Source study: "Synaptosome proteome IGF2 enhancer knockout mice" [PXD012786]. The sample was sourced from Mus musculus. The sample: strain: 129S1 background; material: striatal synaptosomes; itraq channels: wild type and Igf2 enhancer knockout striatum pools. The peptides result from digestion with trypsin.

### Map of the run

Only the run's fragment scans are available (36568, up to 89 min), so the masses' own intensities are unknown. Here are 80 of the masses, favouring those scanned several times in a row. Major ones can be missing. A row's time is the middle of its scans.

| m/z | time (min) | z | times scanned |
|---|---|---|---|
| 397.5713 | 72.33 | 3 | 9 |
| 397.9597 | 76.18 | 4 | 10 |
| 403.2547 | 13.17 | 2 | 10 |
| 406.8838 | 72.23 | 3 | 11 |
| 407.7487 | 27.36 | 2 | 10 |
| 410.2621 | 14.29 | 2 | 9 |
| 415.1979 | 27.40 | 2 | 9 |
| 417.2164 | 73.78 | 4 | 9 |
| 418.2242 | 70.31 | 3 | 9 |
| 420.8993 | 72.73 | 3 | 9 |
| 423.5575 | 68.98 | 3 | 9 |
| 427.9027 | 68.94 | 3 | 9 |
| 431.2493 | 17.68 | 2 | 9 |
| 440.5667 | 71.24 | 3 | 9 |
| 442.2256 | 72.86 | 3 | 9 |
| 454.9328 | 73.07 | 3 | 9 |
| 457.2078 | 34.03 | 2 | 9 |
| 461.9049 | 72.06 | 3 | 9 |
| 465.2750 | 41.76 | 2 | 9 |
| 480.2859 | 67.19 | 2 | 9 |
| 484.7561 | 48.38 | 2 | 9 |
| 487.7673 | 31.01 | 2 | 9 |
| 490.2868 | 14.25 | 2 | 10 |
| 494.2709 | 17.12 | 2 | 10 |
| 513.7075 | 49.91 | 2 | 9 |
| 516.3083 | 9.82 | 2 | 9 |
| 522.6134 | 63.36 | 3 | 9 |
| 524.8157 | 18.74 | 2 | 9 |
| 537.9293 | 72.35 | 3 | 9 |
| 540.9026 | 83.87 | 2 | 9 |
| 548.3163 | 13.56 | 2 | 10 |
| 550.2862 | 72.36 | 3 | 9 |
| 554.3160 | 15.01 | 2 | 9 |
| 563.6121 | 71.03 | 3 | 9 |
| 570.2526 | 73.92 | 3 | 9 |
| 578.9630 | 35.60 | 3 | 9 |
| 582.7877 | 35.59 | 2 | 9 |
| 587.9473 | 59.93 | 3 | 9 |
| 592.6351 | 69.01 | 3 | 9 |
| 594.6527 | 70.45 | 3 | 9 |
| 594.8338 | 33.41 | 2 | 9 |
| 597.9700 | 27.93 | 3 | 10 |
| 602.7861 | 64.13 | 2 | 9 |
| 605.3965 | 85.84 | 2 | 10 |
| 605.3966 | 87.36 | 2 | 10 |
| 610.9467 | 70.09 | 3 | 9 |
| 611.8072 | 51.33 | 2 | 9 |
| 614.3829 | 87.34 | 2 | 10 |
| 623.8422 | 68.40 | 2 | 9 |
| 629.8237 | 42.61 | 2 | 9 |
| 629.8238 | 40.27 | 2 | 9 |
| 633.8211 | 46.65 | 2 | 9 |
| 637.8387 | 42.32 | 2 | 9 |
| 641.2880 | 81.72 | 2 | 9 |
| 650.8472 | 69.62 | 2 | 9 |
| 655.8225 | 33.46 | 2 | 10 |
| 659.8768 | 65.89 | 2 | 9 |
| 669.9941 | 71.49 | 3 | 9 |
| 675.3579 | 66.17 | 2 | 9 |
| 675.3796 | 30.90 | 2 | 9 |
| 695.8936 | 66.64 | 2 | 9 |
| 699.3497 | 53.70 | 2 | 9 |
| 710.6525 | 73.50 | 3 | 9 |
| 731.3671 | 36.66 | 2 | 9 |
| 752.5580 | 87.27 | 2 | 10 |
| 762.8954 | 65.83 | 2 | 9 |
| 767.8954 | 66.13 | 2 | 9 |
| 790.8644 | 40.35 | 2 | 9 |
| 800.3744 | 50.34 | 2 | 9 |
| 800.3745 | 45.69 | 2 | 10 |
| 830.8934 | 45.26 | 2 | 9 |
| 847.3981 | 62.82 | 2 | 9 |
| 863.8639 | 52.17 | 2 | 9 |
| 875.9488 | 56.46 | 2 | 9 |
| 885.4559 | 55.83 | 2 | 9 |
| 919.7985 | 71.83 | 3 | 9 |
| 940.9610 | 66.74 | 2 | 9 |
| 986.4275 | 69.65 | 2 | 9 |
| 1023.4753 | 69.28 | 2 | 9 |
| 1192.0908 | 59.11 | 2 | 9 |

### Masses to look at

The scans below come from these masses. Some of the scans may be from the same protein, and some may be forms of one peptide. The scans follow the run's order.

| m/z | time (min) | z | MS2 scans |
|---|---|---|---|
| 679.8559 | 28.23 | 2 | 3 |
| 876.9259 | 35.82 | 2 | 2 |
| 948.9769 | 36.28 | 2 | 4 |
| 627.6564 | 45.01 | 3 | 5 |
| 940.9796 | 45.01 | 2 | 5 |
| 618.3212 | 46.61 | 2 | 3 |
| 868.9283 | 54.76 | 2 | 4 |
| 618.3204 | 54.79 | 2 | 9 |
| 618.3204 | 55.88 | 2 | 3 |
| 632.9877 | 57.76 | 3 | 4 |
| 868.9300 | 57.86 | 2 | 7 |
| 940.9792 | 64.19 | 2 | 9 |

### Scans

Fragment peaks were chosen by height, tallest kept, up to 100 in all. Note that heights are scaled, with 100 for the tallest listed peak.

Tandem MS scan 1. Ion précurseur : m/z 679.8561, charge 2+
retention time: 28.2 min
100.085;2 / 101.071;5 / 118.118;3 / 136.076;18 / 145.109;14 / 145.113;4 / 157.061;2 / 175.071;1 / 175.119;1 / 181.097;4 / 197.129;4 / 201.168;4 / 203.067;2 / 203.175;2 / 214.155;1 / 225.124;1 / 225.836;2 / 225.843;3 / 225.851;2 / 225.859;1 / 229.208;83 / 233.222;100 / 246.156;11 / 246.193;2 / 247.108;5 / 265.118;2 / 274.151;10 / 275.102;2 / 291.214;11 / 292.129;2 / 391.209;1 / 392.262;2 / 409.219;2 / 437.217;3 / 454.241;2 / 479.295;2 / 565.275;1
Call: (itraq4)-EYQLSDSTK(itraq4)
Certainty: 98%
Source protein: Guanine nucleotide-binding protein G(q) subunit alpha (Gnaq, P21279)
Peaks accounted for: 101.071 -> Q immonium, 136.076 -> Y immonium, 145.109 -> cleaved tag, 246.156 -> a1, 274.151 -> b1, 291.214 -> y1, 392.262 -> y2, 409.219 -> a2, 437.217 -> b2, 479.295 -> y3, 565.275 -> b3

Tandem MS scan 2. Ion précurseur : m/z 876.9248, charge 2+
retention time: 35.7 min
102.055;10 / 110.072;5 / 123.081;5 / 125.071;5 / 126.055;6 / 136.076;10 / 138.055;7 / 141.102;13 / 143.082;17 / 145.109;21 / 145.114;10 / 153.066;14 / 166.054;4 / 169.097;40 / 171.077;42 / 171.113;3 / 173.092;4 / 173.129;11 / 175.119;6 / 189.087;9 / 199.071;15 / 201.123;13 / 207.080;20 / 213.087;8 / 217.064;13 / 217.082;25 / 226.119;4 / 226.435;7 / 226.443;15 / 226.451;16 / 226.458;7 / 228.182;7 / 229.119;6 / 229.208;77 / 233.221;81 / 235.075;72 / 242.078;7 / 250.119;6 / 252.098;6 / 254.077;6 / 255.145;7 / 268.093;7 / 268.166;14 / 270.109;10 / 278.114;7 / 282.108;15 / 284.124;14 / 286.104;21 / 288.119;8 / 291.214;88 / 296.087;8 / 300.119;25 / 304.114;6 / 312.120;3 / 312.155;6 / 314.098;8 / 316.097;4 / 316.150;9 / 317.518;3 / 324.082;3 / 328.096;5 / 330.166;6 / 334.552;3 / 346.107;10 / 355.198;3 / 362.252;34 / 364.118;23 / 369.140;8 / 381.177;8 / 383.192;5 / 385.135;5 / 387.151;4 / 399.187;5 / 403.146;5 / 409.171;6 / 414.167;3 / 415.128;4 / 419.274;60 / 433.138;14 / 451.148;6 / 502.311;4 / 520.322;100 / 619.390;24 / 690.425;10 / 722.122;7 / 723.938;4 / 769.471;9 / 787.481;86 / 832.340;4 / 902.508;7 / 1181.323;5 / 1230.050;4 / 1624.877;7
Call: M(ox)SESLDTADPAVTGAK(itraq4)
Certainty: 99%
Source protein: Ras-related protein Rab-3A (Rab3a, P63011)
Peaks accounted for: 102.055 -> E immonium, 141.102 -> internal-PA-CO, 145.109 -> cleaved tag, 169.097 -> internal-PA, 171.077 -> b2-CH4SO, 171.113 -> internal-AV, 173.092 -> internal-TA, 173.129 -> internal-SL-CO, 189.087 -> internal-SE-CO, 199.071 -> internal-SE-H2O, 201.123 -> internal-SL, 207.080 -> a2, 213.087 -> internal-DP, 217.064 -> b2-H2O, 217.082 -> internal-SE, 229.119 -> internal-LD, 235.075 -> b2, 268.166 -> internal-PAV, 270.109 -> internal-DTA-H2O, 284.124 -> internal-ADP, 286.104 -> internal-SES-H2O, 288.119 -> internal-DTA, 291.214 -> y1, 300.119 -> b3-CH4SO, 304.114 -> internal-SES, 312.155 -> internal-ESL-H2O, 316.150 -> internal-SLD, 330.166 -> internal-ESL, 346.107 -> b3-H2O, 362.252 -> y2, 364.118 -> b3, 383.192 -> internal-DPAV, 387.151 -> b4-CH4SO, 403.146 -> internal-DTAD, 419.274 -> y3, 433.138 -> b4-H2O, 451.148 -> b4, 502.311 -> y4-H2O, 520.322 -> y4, 619.390 -> y5, 690.425 -> y6, 769.471 -> y7-H2O, 787.481 -> y7, 902.508 -> y8

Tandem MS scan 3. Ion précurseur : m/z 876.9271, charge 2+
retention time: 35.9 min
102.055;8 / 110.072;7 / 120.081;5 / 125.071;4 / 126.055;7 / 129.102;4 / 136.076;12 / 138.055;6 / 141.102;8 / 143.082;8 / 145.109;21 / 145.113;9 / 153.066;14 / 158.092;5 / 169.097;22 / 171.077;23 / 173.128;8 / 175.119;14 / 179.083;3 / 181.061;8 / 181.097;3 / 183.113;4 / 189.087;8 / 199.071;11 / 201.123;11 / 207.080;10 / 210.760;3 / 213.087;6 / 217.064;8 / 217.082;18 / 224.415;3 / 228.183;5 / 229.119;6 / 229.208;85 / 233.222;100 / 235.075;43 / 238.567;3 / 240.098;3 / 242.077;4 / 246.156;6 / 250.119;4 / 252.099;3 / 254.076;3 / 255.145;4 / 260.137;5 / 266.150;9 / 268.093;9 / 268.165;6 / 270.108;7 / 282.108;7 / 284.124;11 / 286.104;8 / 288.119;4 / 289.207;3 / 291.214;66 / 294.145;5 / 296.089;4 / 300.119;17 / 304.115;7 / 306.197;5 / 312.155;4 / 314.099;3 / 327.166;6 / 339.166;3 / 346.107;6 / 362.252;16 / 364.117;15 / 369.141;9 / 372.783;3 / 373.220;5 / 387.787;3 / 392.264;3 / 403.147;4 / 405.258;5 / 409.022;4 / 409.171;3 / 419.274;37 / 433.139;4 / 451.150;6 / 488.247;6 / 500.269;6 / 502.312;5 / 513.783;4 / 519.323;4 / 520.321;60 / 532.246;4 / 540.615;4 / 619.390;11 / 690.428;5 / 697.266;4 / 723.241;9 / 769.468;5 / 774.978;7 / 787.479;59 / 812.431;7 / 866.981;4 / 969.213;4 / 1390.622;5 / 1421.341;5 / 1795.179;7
Same precursor as scan 2 and at about the same time. The peaks in common include scan 2's b4, y1, y2, y3, y4, y5, y6 and y7.
Call: M(ox)SESLDTADPAVTGAK(itraq4)
Certainty: 99%
Source protein: Ras-related protein Rab-3A (Rab3a, P63011)
Peaks accounted for: 102.055 -> E immonium, 145.109 -> cleaved tag, 171.077 -> b2-CH4SO, 207.080 -> a2, 217.064 -> b2-H2O, 235.075 -> b2, 268.165 -> internal-PAV, 270.108 -> internal-DTA-H2O, 284.124 -> internal-ADP, 286.104 -> internal-SES-H2O, 288.119 -> internal-DTA, 291.214 -> y1, 300.119 -> b3-CH4SO, 304.115 -> internal-SES, 346.107 -> b3-H2O, 362.252 -> y2, 364.117 -> b3, 403.147 -> internal-DTAD, 419.274 -> y3, 433.139 -> b4-H2O, 451.150 -> b4, 502.312 -> y4-H2O, 520.321 -> y4, 619.390 -> y5, 690.428 -> y6, 769.468 -> y7-H2O, 787.479 -> y7

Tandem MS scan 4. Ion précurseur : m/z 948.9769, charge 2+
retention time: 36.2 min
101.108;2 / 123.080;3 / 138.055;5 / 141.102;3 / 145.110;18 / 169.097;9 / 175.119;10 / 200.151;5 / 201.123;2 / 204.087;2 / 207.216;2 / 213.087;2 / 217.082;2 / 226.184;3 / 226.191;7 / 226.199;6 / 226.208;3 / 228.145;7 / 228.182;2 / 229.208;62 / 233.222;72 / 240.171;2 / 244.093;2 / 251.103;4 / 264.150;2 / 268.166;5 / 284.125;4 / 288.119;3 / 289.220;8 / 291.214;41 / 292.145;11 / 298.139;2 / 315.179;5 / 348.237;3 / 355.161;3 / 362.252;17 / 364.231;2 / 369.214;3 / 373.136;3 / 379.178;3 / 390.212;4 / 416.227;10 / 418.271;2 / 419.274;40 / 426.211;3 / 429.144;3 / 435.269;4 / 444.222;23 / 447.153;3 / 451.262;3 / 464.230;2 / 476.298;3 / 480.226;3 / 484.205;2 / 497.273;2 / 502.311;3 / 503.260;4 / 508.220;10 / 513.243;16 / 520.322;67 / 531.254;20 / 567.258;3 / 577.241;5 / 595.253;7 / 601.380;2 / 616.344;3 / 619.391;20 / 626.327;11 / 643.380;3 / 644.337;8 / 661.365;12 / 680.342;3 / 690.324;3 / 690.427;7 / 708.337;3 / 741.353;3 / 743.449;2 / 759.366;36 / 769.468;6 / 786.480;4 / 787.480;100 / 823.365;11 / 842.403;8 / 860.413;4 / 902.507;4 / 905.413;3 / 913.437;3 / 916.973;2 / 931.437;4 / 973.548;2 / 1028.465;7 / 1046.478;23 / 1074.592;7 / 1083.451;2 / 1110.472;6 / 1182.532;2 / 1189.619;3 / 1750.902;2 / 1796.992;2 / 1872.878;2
Against scan 3, the neutral mass is about 144.10 Da heavier. Shared peaks include scan 3's y1, y2, y3, y4, y5, y6 and y7. Shifted by that mass: scan 3's b2 to 379.178, b3 to 508.220, b4 to 595.253.
Call: (itraq4)-M(ox)SESLDTADPAVTGAK(itraq4)
Certainty: 99%
Source protein: Ras-related protein Rab-3A (Rab3a, P63011)
Peaks accounted for: 141.102 -> internal-PA-CO, 145.110 -> cleaved tag, 169.097 -> internal-PA, 201.123 -> internal-SL, 213.087 -> internal-DP, 217.082 -> internal-SE, 264.150 -> a1, 268.166 -> internal-PAV, 284.125 -> internal-ADP, 288.119 -> internal-DTA, 291.214 -> y1, 292.145 -> b1, 315.179 -> b2-CH4SO, 355.161 -> internal-ADPA, 362.252 -> y2, 369.214 -> internal-PAVT, 379.178 -> b2, 419.274 -> y3, 444.222 -> b3-CH4SO, 480.226 -> a3, 497.273 -> internal-PAVTGA, 502.311 -> y4-H2O, 508.220 -> b3, 520.322 -> y4, 531.254 -> b4-CH4SO, 567.258 -> a4, 577.241 -> b4-H2O, 595.253 -> b4, 601.380 -> y5-H2O, 619.391 -> y5, 644.337 -> b5-CH4SO, 680.342 -> a5, 690.324 -> b5-H2O, 690.427 -> y6, 708.337 -> b5, 759.366 -> b6-CH4SO, 769.468 -> y7-H2O, 787.480 -> y7, 823.365 -> b6, 860.413 -> b7-CH4SO, 902.507 -> y8, 916.973 -> prec-CH4SO++, 973.548 -> y9, 1046.478 -> b9-CH4SO, 1074.592 -> y10, 1110.472 -> b9, 1189.619 -> y11

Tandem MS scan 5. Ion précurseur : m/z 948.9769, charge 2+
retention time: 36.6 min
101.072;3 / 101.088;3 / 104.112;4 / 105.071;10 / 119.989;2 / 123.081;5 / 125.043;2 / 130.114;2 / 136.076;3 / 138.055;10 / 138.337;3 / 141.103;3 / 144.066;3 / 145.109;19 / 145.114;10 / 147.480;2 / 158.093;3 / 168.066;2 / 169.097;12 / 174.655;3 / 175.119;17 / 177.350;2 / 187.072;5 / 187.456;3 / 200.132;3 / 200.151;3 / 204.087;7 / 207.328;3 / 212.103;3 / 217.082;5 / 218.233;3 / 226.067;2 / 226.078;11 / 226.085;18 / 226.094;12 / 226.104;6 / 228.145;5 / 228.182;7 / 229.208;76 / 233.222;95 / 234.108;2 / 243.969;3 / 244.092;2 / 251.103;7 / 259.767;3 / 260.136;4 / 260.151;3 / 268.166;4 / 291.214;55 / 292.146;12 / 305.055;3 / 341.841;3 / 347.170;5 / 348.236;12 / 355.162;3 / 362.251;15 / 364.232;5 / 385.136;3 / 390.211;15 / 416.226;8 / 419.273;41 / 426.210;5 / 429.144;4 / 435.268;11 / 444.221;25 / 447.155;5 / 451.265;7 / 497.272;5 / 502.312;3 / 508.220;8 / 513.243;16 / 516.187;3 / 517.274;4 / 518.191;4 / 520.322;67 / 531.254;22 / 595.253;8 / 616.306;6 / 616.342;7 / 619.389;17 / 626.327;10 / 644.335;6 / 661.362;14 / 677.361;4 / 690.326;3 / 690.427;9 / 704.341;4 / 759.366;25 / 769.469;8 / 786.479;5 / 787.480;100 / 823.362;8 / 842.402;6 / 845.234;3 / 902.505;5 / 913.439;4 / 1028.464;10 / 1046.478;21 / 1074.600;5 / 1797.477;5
The same precursor as scan 4 and at about the same time. Recurring here: that scan's y2, y3, y4, y5, y6, y7, y8 and y10.
Call: (itraq4)-M(ox)SESLDTADPAVTGAK(itraq4)
Certainty: 99%
Source protein: Ras-related protein Rab-3A (Rab3a, P63011)
Peaks accounted for: 145.109 -> cleaved tag, 268.166 -> internal-PAV, 291.214 -> y1, 292.146 -> b1, 355.162 -> internal-ADPA, 362.251 -> y2, 419.273 -> y3, 444.221 -> b3-CH4SO, 497.272 -> internal-PAVTGA, 502.312 -> y4-H2O, 508.220 -> b3, 520.322 -> y4, 531.254 -> b4-CH4SO, 595.253 -> b4, 619.389 -> y5, 644.335 -> b5-CH4SO, 690.326 -> b5-H2O, 690.427 -> y6, 759.366 -> b6-CH4SO, 769.469 -> y7-H2O, 787.480 -> y7, 823.362 -> b6, 902.505 -> y8, 1046.478 -> b9-CH4SO, 1074.600 -> y10

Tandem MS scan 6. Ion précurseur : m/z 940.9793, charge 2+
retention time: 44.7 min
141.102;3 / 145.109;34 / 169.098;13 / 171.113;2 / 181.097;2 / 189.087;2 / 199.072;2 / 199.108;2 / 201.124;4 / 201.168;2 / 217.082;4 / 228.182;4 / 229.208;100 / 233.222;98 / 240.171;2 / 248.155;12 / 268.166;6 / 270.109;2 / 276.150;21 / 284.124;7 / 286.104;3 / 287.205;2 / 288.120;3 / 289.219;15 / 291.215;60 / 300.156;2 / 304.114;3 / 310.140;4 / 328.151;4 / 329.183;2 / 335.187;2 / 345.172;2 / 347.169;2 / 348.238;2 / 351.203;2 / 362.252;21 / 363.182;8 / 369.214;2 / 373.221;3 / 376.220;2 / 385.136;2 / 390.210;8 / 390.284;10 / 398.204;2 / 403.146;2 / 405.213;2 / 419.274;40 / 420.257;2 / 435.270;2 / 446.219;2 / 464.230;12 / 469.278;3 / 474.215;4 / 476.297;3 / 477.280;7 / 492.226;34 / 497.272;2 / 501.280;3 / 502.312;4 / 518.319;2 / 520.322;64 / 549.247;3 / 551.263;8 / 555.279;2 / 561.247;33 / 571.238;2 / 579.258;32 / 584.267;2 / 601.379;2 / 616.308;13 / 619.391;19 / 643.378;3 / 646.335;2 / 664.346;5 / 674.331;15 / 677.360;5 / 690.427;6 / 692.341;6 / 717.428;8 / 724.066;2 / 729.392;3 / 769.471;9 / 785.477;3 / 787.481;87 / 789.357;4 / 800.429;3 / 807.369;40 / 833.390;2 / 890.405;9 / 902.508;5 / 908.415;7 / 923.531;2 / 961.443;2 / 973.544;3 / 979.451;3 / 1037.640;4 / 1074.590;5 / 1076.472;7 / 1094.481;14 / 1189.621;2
Relative to scan 4, the neutral mass is about 16.00 Da lighter. The peaks in common include scan 4's y4, y5, y6, y7, y8, y9, y10 and y11. Moved by the same mass: that scan's b1 to 276.150, b2 to 363.182, b3 to 492.226, b4 to 579.258, b5 to 692.341.
Call: (itraq4)-MSESLDTADPAVTGAK(itraq4)
Certainty: 99%
Source protein: Ras-related protein Rab-3A (Rab3a, P63011)
Peaks accounted for: 141.102 -> internal-PA-CO, 145.109 -> cleaved tag, 169.098 -> internal-PA, 171.113 -> internal-AV, 189.087 -> internal-SE-CO, 199.072 -> internal-SE-H2O, 201.124 -> internal-SL, 217.082 -> internal-SE, 248.155 -> a1, 268.166 -> internal-PAV, 270.109 -> internal-DTA-H2O, 276.150 -> b1, 284.124 -> internal-ADP, 286.104 -> internal-SES-H2O, 288.120 -> internal-DTA, 291.215 -> y1, 304.114 -> internal-SES, 329.183 -> internal-AVTG, 335.187 -> a2, 345.172 -> b2-H2O, 362.252 -> y2, 363.182 -> b2, 369.214 -> internal-PAVT, 403.146 -> internal-DTAD, 419.274 -> y3, 464.230 -> a3, 474.215 -> b3-H2O, 492.226 -> b3, 497.272 -> internal-PAVTGA, 502.312 -> y4-H2O, 520.322 -> y4, 551.263 -> a4, 561.247 -> b4-H2O, 579.258 -> b4, 601.379 -> y5-H2O, 619.391 -> y5, 664.346 -> a5, 674.331 -> b5-H2O, 690.427 -> y6, 692.341 -> b5, 769.471 -> y7-H2O, 787.481 -> y7, 789.357 -> b6-H2O, 807.369 -> b6, 890.405 -> b7-H2O, 902.508 -> y8, 908.415 -> b7, 961.443 -> b8-H2O, 973.544 -> y9, 979.451 -> b8, 1074.590 -> y10, 1076.472 -> b9-H2O, 1094.481 -> b9, 1189.621 -> y11
Further peaks fit a co-eluting peptide: (itraq4)-VEQDLAMGTDAEGEK(itraq4), charge 2, m/z 940.96; its peaks: 373.221 -> b2, 420.257 -> y2, 477.280 -> y3, 501.280 -> b3, 616.308 -> b4, 677.360 -> y5, 729.392 -> b5, 800.429 -> b6

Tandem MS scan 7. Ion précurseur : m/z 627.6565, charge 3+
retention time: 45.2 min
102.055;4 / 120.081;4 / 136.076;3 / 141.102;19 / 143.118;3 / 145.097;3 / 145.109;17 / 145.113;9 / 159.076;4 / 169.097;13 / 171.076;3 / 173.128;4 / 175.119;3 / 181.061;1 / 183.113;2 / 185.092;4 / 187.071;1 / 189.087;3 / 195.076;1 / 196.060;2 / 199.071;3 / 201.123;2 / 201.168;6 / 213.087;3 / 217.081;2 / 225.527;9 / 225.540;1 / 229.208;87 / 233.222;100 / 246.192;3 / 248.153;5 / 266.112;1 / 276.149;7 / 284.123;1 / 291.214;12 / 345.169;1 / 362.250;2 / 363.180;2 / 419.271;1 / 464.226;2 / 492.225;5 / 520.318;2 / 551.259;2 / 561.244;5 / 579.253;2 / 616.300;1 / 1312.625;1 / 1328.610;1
The same neutral mass as scan 6, in a different charge state. Shared peaks include scan 6's b1, b2, b3, b4, y1, y2, y3 and y4.
Call: (itraq4)-MSESLDTADPAVTGAK(itraq4)
Certainty: 90%
Source protein: Ras-related protein Rab-3A (Rab3a, P63011)
Peaks accounted for: 102.055 -> E immonium, 145.109 -> cleaved tag, 248.153 -> a1, 276.149 -> b1, 291.214 -> y1, 345.169 -> b2-H2O, 362.250 -> y2, 363.180 -> b2, 419.271 -> y3, 464.226 -> a3, 492.225 -> b3, 520.318 -> y4, 551.259 -> a4, 561.244 -> b4-H2O, 579.253 -> b4

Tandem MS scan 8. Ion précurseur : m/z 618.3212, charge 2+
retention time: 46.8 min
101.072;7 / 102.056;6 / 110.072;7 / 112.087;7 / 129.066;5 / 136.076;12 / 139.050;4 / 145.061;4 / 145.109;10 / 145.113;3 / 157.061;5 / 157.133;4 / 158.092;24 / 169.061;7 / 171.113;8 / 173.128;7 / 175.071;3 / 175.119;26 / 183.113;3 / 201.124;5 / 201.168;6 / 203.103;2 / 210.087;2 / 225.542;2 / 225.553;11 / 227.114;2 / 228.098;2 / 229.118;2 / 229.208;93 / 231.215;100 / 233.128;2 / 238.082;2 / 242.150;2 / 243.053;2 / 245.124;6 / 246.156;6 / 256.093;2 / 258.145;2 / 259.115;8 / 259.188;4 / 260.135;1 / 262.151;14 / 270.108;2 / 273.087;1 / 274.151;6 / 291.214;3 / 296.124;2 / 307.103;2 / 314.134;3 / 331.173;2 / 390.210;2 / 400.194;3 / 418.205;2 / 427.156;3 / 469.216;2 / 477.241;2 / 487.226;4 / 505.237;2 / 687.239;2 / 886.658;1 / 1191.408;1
Call: (itraq4)-EGSSIGAIDSR
Certainty: 80%
Runners-up: none of these (confidence 20%)
Source protein: Citrate synthase, mitochondrial (Cs, Q9CZU6), if the peptide is right
Peaks accounted for: 102.056 -> E immonium, 112.087 -> R-NH3 immonium, 145.109 -> cleaved tag, 158.092 -> y1-NH3, 175.119 -> y1, 242.150 -> internal-IGA, 245.124 -> y2-NH3, 246.156 -> a1, 258.145 -> internal-SIG, 262.151 -> y2, 274.151 -> b1, 331.173 -> b2, 390.210 -> a3, 400.194 -> b3-H2O, 418.205 -> b3, 477.241 -> a4, 487.226 -> b4-H2O, 505.237 -> b4

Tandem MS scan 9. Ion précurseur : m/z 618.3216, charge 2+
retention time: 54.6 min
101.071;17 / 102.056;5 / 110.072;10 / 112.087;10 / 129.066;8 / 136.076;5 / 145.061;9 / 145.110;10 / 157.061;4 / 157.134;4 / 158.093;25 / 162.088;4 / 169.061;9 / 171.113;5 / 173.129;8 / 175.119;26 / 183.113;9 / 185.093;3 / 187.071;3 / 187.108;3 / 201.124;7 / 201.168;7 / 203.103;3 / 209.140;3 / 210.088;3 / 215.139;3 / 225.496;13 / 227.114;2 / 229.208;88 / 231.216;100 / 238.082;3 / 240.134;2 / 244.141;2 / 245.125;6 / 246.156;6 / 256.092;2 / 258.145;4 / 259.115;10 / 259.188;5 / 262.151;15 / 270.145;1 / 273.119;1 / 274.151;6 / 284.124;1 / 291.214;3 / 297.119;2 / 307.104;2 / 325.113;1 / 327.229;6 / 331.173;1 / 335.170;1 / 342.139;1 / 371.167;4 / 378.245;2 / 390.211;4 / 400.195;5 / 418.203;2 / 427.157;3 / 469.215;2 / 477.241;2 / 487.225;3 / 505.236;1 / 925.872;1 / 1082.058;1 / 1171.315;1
Call: (itraq4)-EGSSIGAIDSR
Certainty: 80%
Runners-up: none of these (confidence 20%)
Source protein: Citrate synthase, mitochondrial (Cs, Q9CZU6), if the peptide is right
Peaks accounted for: 102.056 -> E immonium, 112.087 -> R-NH3 immonium, 145.110 -> cleaved tag, 158.093 -> y1-NH3, 175.119 -> y1, 244.141 -> y2-H2O, 245.125 -> y2-NH3, 246.156 -> a1, 262.151 -> y2, 274.151 -> b1, 331.173 -> b2, 390.211 -> a3, 400.195 -> b3-H2O, 418.203 -> b3, 477.241 -> a4, 487.225 -> b4-H2O, 505.236 -> b4

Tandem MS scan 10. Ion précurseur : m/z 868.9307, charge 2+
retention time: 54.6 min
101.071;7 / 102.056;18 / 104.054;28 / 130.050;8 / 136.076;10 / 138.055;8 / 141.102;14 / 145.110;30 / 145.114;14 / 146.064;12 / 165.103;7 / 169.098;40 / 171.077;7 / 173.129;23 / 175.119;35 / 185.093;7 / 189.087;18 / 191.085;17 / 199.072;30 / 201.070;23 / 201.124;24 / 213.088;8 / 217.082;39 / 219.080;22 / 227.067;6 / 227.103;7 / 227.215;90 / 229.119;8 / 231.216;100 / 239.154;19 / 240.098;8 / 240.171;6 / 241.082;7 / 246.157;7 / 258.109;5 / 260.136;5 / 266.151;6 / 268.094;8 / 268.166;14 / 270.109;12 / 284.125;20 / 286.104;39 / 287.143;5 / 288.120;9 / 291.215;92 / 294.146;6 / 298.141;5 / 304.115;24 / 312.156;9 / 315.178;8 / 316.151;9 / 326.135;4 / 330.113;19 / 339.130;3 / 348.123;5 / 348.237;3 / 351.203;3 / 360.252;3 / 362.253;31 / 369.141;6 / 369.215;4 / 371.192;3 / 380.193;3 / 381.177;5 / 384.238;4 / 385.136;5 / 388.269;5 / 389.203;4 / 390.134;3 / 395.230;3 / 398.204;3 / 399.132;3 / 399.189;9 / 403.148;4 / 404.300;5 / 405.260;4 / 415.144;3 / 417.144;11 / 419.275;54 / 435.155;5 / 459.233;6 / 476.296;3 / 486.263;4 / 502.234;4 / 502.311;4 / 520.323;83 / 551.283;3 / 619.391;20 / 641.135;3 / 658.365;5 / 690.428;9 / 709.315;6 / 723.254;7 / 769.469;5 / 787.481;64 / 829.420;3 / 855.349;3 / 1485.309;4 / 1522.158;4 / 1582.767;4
Compared with scan 6, the neutral mass is about 144.10 Da lighter. Recurring here: that scan's y1, y2, y3, y4, y5, y6 and y7. Moved by the same mass: scan 6's b2 to 219.080, b3 to 348.123, b4 to 435.155.
Call: MSESLDTADPAVTGAK(itraq4)
Certainty: 99%
Source protein: Ras-related protein Rab-3A (Rab3a, P63011)
Peaks accounted for: 102.056 -> E immonium, 104.054 -> M immonium, 145.110 -> cleaved tag, 191.085 -> a2, 201.070 -> b2-H2O, 219.080 -> b2, 268.166 -> internal-PAV, 270.109 -> internal-DTA-H2O, 284.125 -> internal-ADP, 286.104 -> internal-SES-H2O, 288.120 -> internal-DTA, 291.215 -> y1, 298.141 -> internal-SLD-H2O, 304.115 -> internal-SES, 316.151 -> internal-SLD, 330.113 -> b3-H2O, 348.123 -> b3, 362.253 -> y2, 369.215 -> internal-PAVT, 403.148 -> internal-DTAD, 417.144 -> b4-H2O, 419.275 -> y3, 435.155 -> b4, 502.311 -> y4-H2O, 520.323 -> y4, 619.391 -> y5, 690.428 -> y6, 769.469 -> y7-H2O, 787.481 -> y7

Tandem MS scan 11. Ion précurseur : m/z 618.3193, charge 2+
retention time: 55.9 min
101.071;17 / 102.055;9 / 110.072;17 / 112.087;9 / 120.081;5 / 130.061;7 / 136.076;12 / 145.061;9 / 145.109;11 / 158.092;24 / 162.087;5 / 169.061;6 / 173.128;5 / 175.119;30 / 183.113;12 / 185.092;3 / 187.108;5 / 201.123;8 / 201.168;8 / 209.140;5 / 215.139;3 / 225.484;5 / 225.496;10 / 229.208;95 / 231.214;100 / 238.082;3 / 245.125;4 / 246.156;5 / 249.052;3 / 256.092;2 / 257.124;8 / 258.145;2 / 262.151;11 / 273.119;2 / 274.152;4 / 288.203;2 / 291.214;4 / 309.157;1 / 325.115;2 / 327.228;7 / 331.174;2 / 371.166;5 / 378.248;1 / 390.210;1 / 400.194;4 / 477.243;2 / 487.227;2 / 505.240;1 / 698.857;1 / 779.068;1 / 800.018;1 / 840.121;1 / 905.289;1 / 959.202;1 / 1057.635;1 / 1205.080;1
Call: (itraq4)-EGSSIGAIDSR
Certainty: 70%
Runners-up: none of these (confidence 30%)
Source protein: Citrate synthase, mitochondrial (Cs, Q9CZU6), if the peptide is right
Peaks accounted for: 102.055 -> E immonium, 112.087 -> R-NH3 immonium, 145.109 -> cleaved tag, 158.092 -> y1-NH3, 175.119 -> y1, 245.125 -> y2-NH3, 246.156 -> a1, 262.151 -> y2, 274.152 -> b1, 331.174 -> b2, 390.210 -> a3, 400.194 -> b3-H2O, 477.243 -> a4, 487.227 -> b4-H2O, 505.240 -> b4

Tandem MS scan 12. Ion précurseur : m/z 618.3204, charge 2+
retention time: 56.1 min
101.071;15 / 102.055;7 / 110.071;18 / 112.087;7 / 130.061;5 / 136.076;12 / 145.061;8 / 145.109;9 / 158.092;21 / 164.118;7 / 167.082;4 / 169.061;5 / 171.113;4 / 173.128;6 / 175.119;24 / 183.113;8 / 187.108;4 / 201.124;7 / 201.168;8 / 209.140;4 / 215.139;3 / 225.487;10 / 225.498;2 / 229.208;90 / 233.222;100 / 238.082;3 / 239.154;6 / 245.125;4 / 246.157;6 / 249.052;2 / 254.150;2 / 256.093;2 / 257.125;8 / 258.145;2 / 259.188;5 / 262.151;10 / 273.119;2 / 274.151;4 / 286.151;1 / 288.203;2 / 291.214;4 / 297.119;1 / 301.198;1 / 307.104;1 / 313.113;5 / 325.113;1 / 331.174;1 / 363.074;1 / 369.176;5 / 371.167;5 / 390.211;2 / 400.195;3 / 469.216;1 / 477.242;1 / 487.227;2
Call: (itraq4)-EGSSIGAIDSR
Certainty: 55%
Runners-up: none of these (confidence 45%)
Source protein: Citrate synthase, mitochondrial (Cs, Q9CZU6), if the peptide is right
Peaks accounted for: 102.055 -> E immonium, 112.087 -> R-NH3 immonium, 145.109 -> cleaved tag, 158.092 -> y1-NH3, 175.119 -> y1, 245.125 -> y2-NH3, 246.157 -> a1, 262.151 -> y2, 274.151 -> b1, 331.174 -> b2, 390.211 -> a3, 400.195 -> b3-H2O, 487.227 -> b4-H2O

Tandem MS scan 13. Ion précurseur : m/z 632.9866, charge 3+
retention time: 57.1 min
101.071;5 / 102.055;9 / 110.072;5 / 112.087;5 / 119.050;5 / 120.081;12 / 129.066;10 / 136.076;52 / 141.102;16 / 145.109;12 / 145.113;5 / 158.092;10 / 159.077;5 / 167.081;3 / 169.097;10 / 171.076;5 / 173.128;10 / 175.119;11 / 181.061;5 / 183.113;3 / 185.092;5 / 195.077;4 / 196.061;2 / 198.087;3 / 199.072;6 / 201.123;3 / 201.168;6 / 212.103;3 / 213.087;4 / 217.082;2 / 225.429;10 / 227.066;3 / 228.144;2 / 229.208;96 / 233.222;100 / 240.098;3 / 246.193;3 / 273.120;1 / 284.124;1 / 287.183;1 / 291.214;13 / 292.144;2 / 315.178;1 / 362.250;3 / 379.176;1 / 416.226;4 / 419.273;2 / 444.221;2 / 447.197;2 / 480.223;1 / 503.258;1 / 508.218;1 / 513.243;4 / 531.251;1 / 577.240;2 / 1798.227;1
The same neutral mass as scan 4, at another charge, but 21 min later. Shared peaks include scan 4's b1, b2, b3, y1, y2 and y3.
Call: (itraq4)-M(ox)SESLDTADPAVTGAK(itraq4)
Certainty: 90%
Source protein: Ras-related protein Rab-3A (Rab3a, P63011)
Peaks accounted for: 102.055 -> E immonium, 145.109 -> cleaved tag, 291.214 -> y1, 292.144 -> b1, 315.178 -> b2-CH4SO, 362.250 -> y2, 379.176 -> b2, 419.273 -> y3, 444.221 -> b3-CH4SO, 480.223 -> a3, 508.218 -> b3, 531.251 -> b4-CH4SO, 577.240 -> b4-H2O

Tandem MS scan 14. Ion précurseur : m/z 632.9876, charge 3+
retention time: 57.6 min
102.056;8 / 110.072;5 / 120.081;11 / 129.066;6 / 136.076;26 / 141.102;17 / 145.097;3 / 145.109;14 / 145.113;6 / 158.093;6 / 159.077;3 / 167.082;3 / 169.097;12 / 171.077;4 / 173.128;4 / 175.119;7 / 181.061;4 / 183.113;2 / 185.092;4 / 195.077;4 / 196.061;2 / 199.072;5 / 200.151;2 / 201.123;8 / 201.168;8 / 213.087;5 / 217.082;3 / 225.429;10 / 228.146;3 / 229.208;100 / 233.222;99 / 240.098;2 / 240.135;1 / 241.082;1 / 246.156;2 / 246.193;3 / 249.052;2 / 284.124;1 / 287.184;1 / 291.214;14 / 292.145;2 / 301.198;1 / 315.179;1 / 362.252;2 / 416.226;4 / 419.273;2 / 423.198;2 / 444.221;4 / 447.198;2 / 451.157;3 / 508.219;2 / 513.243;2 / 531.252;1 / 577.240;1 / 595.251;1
The same neutral mass as scan 4, at another charge, but 21 min later. Shared peaks include scan 4's b1, b3, b4, y1, y2 and y3.
Call: (itraq4)-M(ox)SESLDTADPAVTGAK(itraq4)
Certainty: 90%
Source protein: Ras-related protein Rab-3A (Rab3a, P63011)
Peaks accounted for: 102.056 -> E immonium, 145.109 -> cleaved tag, 291.214 -> y1, 292.145 -> b1, 315.179 -> b2-CH4SO, 362.252 -> y2, 419.273 -> y3, 444.221 -> b3-CH4SO, 508.219 -> b3, 531.252 -> b4-CH4SO, 577.240 -> b4-H2O, 595.251 -> b4

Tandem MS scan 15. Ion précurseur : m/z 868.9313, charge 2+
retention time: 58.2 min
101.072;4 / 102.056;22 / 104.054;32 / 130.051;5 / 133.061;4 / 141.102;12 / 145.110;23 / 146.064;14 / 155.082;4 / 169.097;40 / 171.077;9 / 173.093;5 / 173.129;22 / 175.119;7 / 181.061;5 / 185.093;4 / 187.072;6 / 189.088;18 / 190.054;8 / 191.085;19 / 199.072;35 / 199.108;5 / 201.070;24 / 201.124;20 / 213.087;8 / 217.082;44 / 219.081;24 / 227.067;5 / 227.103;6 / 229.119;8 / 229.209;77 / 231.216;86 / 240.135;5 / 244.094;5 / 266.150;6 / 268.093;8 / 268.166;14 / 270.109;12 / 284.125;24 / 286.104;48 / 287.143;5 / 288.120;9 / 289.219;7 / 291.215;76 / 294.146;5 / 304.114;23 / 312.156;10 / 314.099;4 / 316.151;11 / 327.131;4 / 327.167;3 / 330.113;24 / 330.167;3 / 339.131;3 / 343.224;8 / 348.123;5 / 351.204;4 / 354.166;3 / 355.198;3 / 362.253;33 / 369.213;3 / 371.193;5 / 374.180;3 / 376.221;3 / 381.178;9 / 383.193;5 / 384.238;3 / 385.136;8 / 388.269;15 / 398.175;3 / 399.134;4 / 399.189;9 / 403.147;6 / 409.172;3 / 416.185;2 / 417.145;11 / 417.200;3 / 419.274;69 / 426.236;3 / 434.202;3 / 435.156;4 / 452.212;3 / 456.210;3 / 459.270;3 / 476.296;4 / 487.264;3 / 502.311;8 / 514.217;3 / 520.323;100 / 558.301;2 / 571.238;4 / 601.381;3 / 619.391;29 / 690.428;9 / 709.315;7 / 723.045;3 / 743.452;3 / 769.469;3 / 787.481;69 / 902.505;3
Same precursor as scan 10, but 4 min later. Recurring here: scan 10's b4, y1, y2, y3, y4, y5, y6 and y7.
Call: MSESLDTADPAVTGAK(itraq4)
Certainty: 99%
Source protein: Ras-related protein Rab-3A (Rab3a, P63011)
Peaks accounted for: 102.056 -> E immonium, 104.054 -> M immonium, 145.110 -> cleaved tag, 191.085 -> a2, 201.070 -> b2-H2O, 219.081 -> b2, 268.166 -> internal-PAV, 270.109 -> internal-DTA-H2O, 284.125 -> internal-ADP, 286.104 -> internal-SES-H2O, 288.120 -> internal-DTA, 291.215 -> y1, 304.114 -> internal-SES, 312.156 -> internal-ESL-H2O, 316.151 -> internal-SLD, 330.113 -> b3-H2O, 330.167 -> internal-ESL, 348.123 -> b3, 362.253 -> y2, 369.213 -> internal-PAVT, 383.193 -> internal-DPAV, 403.147 -> internal-DTAD, 417.145 -> b4-H2O, 417.200 -> internal-SESL, 419.274 -> y3, 426.236 -> internal-PAVTG, 435.156 -> b4, 502.311 -> y4-H2O, 520.323 -> y4, 601.381 -> y5-H2O, 619.391 -> y5, 690.428 -> y6, 769.469 -> y7-H2O, 787.481 -> y7, 902.505 -> y8

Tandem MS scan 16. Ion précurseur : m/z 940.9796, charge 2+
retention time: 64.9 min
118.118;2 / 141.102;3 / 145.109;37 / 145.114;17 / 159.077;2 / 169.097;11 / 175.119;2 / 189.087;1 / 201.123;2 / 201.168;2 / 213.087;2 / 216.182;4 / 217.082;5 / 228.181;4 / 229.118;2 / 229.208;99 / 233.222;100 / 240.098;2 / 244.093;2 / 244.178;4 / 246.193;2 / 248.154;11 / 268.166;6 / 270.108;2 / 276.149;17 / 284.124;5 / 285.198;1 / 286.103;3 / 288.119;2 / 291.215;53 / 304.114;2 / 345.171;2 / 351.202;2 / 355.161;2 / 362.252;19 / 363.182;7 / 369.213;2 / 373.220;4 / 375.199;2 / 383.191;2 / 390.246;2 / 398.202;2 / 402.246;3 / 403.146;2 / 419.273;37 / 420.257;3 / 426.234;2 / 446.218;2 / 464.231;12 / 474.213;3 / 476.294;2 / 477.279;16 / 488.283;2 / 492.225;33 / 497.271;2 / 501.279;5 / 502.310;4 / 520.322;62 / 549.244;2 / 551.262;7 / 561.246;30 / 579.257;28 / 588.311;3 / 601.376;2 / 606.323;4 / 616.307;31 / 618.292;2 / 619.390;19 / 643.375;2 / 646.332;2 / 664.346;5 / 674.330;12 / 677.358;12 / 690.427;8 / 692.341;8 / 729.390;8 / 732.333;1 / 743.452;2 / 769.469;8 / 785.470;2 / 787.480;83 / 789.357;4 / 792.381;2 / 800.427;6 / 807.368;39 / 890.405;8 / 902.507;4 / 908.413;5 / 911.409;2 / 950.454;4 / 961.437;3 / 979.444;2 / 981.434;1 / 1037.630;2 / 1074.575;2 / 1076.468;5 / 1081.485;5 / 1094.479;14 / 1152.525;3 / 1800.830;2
Same precursor as scan 6, but 20 min later. Shared peaks include scan 6's y1, y2, y3, y4, y5, y6, y7 and y8.
Call: (itraq4)-MSESLDTADPAVTGAK(itraq4)
Certainty: 99%
Source protein: Ras-related protein Rab-3A (Rab3a, P63011)
Peaks accounted for: 141.102 -> internal-PA-CO, 145.109 -> cleaved tag, 159.077 -> internal-TG, 169.097 -> internal-PA, 189.087 -> internal-SE-CO, 201.123 -> internal-SL, 213.087 -> internal-DP, 217.082 -> internal-SE, 229.118 -> internal-LD, 248.154 -> a1, 268.166 -> internal-PAV, 270.108 -> internal-DTA-H2O, 276.149 -> b1, 284.124 -> internal-ADP, 286.103 -> internal-SES-H2O, 288.119 -> internal-DTA, 291.215 -> y1, 304.114 -> internal-SES, 345.171 -> b2-H2O, 355.161 -> internal-ADPA, 362.252 -> y2, 363.182 -> b2, 369.213 -> internal-PAVT, 383.191 -> internal-DPAV, 402.246 -> y3-NH3, 403.146 -> internal-DTAD, 419.273 -> y3, 426.234 -> internal-PAVTG, 464.231 -> a3, 474.213 -> b3-H2O, 492.225 -> b3, 497.271 -> internal-PAVTGA, 502.310 -> y4-H2O, 520.322 -> y4, 551.262 -> a4, 561.246 -> b4-H2O, 579.257 -> b4, 601.376 -> y5-H2O, 619.390 -> y5, 664.346 -> a5, 674.330 -> b5-H2O, 690.427 -> y6, 692.341 -> b5, 769.469 -> y7-H2O, 787.480 -> y7, 789.357 -> b6-H2O, 807.368 -> b6, 890.405 -> b7-H2O, 902.507 -> y8, 908.413 -> b7, 961.437 -> b8-H2O, 979.444 -> b8, 1076.468 -> b9-H2O, 1094.479 -> b9

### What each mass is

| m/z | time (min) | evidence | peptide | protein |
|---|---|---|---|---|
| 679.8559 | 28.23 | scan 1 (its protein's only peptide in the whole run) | (itraq4)-EYQLSDSTK(itraq4) | Gnaq (rests on one peptide) |
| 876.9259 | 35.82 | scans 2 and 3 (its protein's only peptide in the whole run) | M(ox)SESLDTADPAVTGAK(itraq4) | Rab3a (rests on one peptide) |
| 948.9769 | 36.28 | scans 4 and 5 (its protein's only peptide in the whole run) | (itraq4)-M(ox)SESLDTADPAVTGAK(itraq4) | Rab3a (rests on one peptide) |
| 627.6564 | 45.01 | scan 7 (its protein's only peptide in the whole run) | (itraq4)-MSESLDTADPAVTGAK(itraq4) | Rab3a (rests on one peptide) |
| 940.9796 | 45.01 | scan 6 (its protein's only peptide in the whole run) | (itraq4)-MSESLDTADPAVTGAK(itraq4) | Rab3a (rests on one peptide) |
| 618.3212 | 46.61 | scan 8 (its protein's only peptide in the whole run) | (itraq4)-EGSSIGAIDSR (uncertain) | Cs, if the peptide is right (rests on one peptide) |
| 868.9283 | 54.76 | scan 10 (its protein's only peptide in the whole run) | MSESLDTADPAVTGAK(itraq4) | Rab3a (rests on one peptide) |
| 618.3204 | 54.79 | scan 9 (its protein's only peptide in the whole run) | (itraq4)-EGSSIGAIDSR (uncertain) | Cs, if the peptide is right (rests on one peptide) |
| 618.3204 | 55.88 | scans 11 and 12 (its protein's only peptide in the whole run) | (itraq4)-EGSSIGAIDSR (uncertain) | Cs, if the peptide is right (rests on one peptide) |
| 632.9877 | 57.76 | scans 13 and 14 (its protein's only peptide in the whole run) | (itraq4)-M(ox)SESLDTADPAVTGAK(itraq4) | Rab3a (rests on one peptide) |
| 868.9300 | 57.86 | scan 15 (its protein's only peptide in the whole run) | MSESLDTADPAVTGAK(itraq4) | Rab3a (rests on one peptide) |
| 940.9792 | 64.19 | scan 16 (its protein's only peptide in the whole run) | (itraq4)-MSESLDTADPAVTGAK(itraq4) | Rab3a (rests on one peptide) |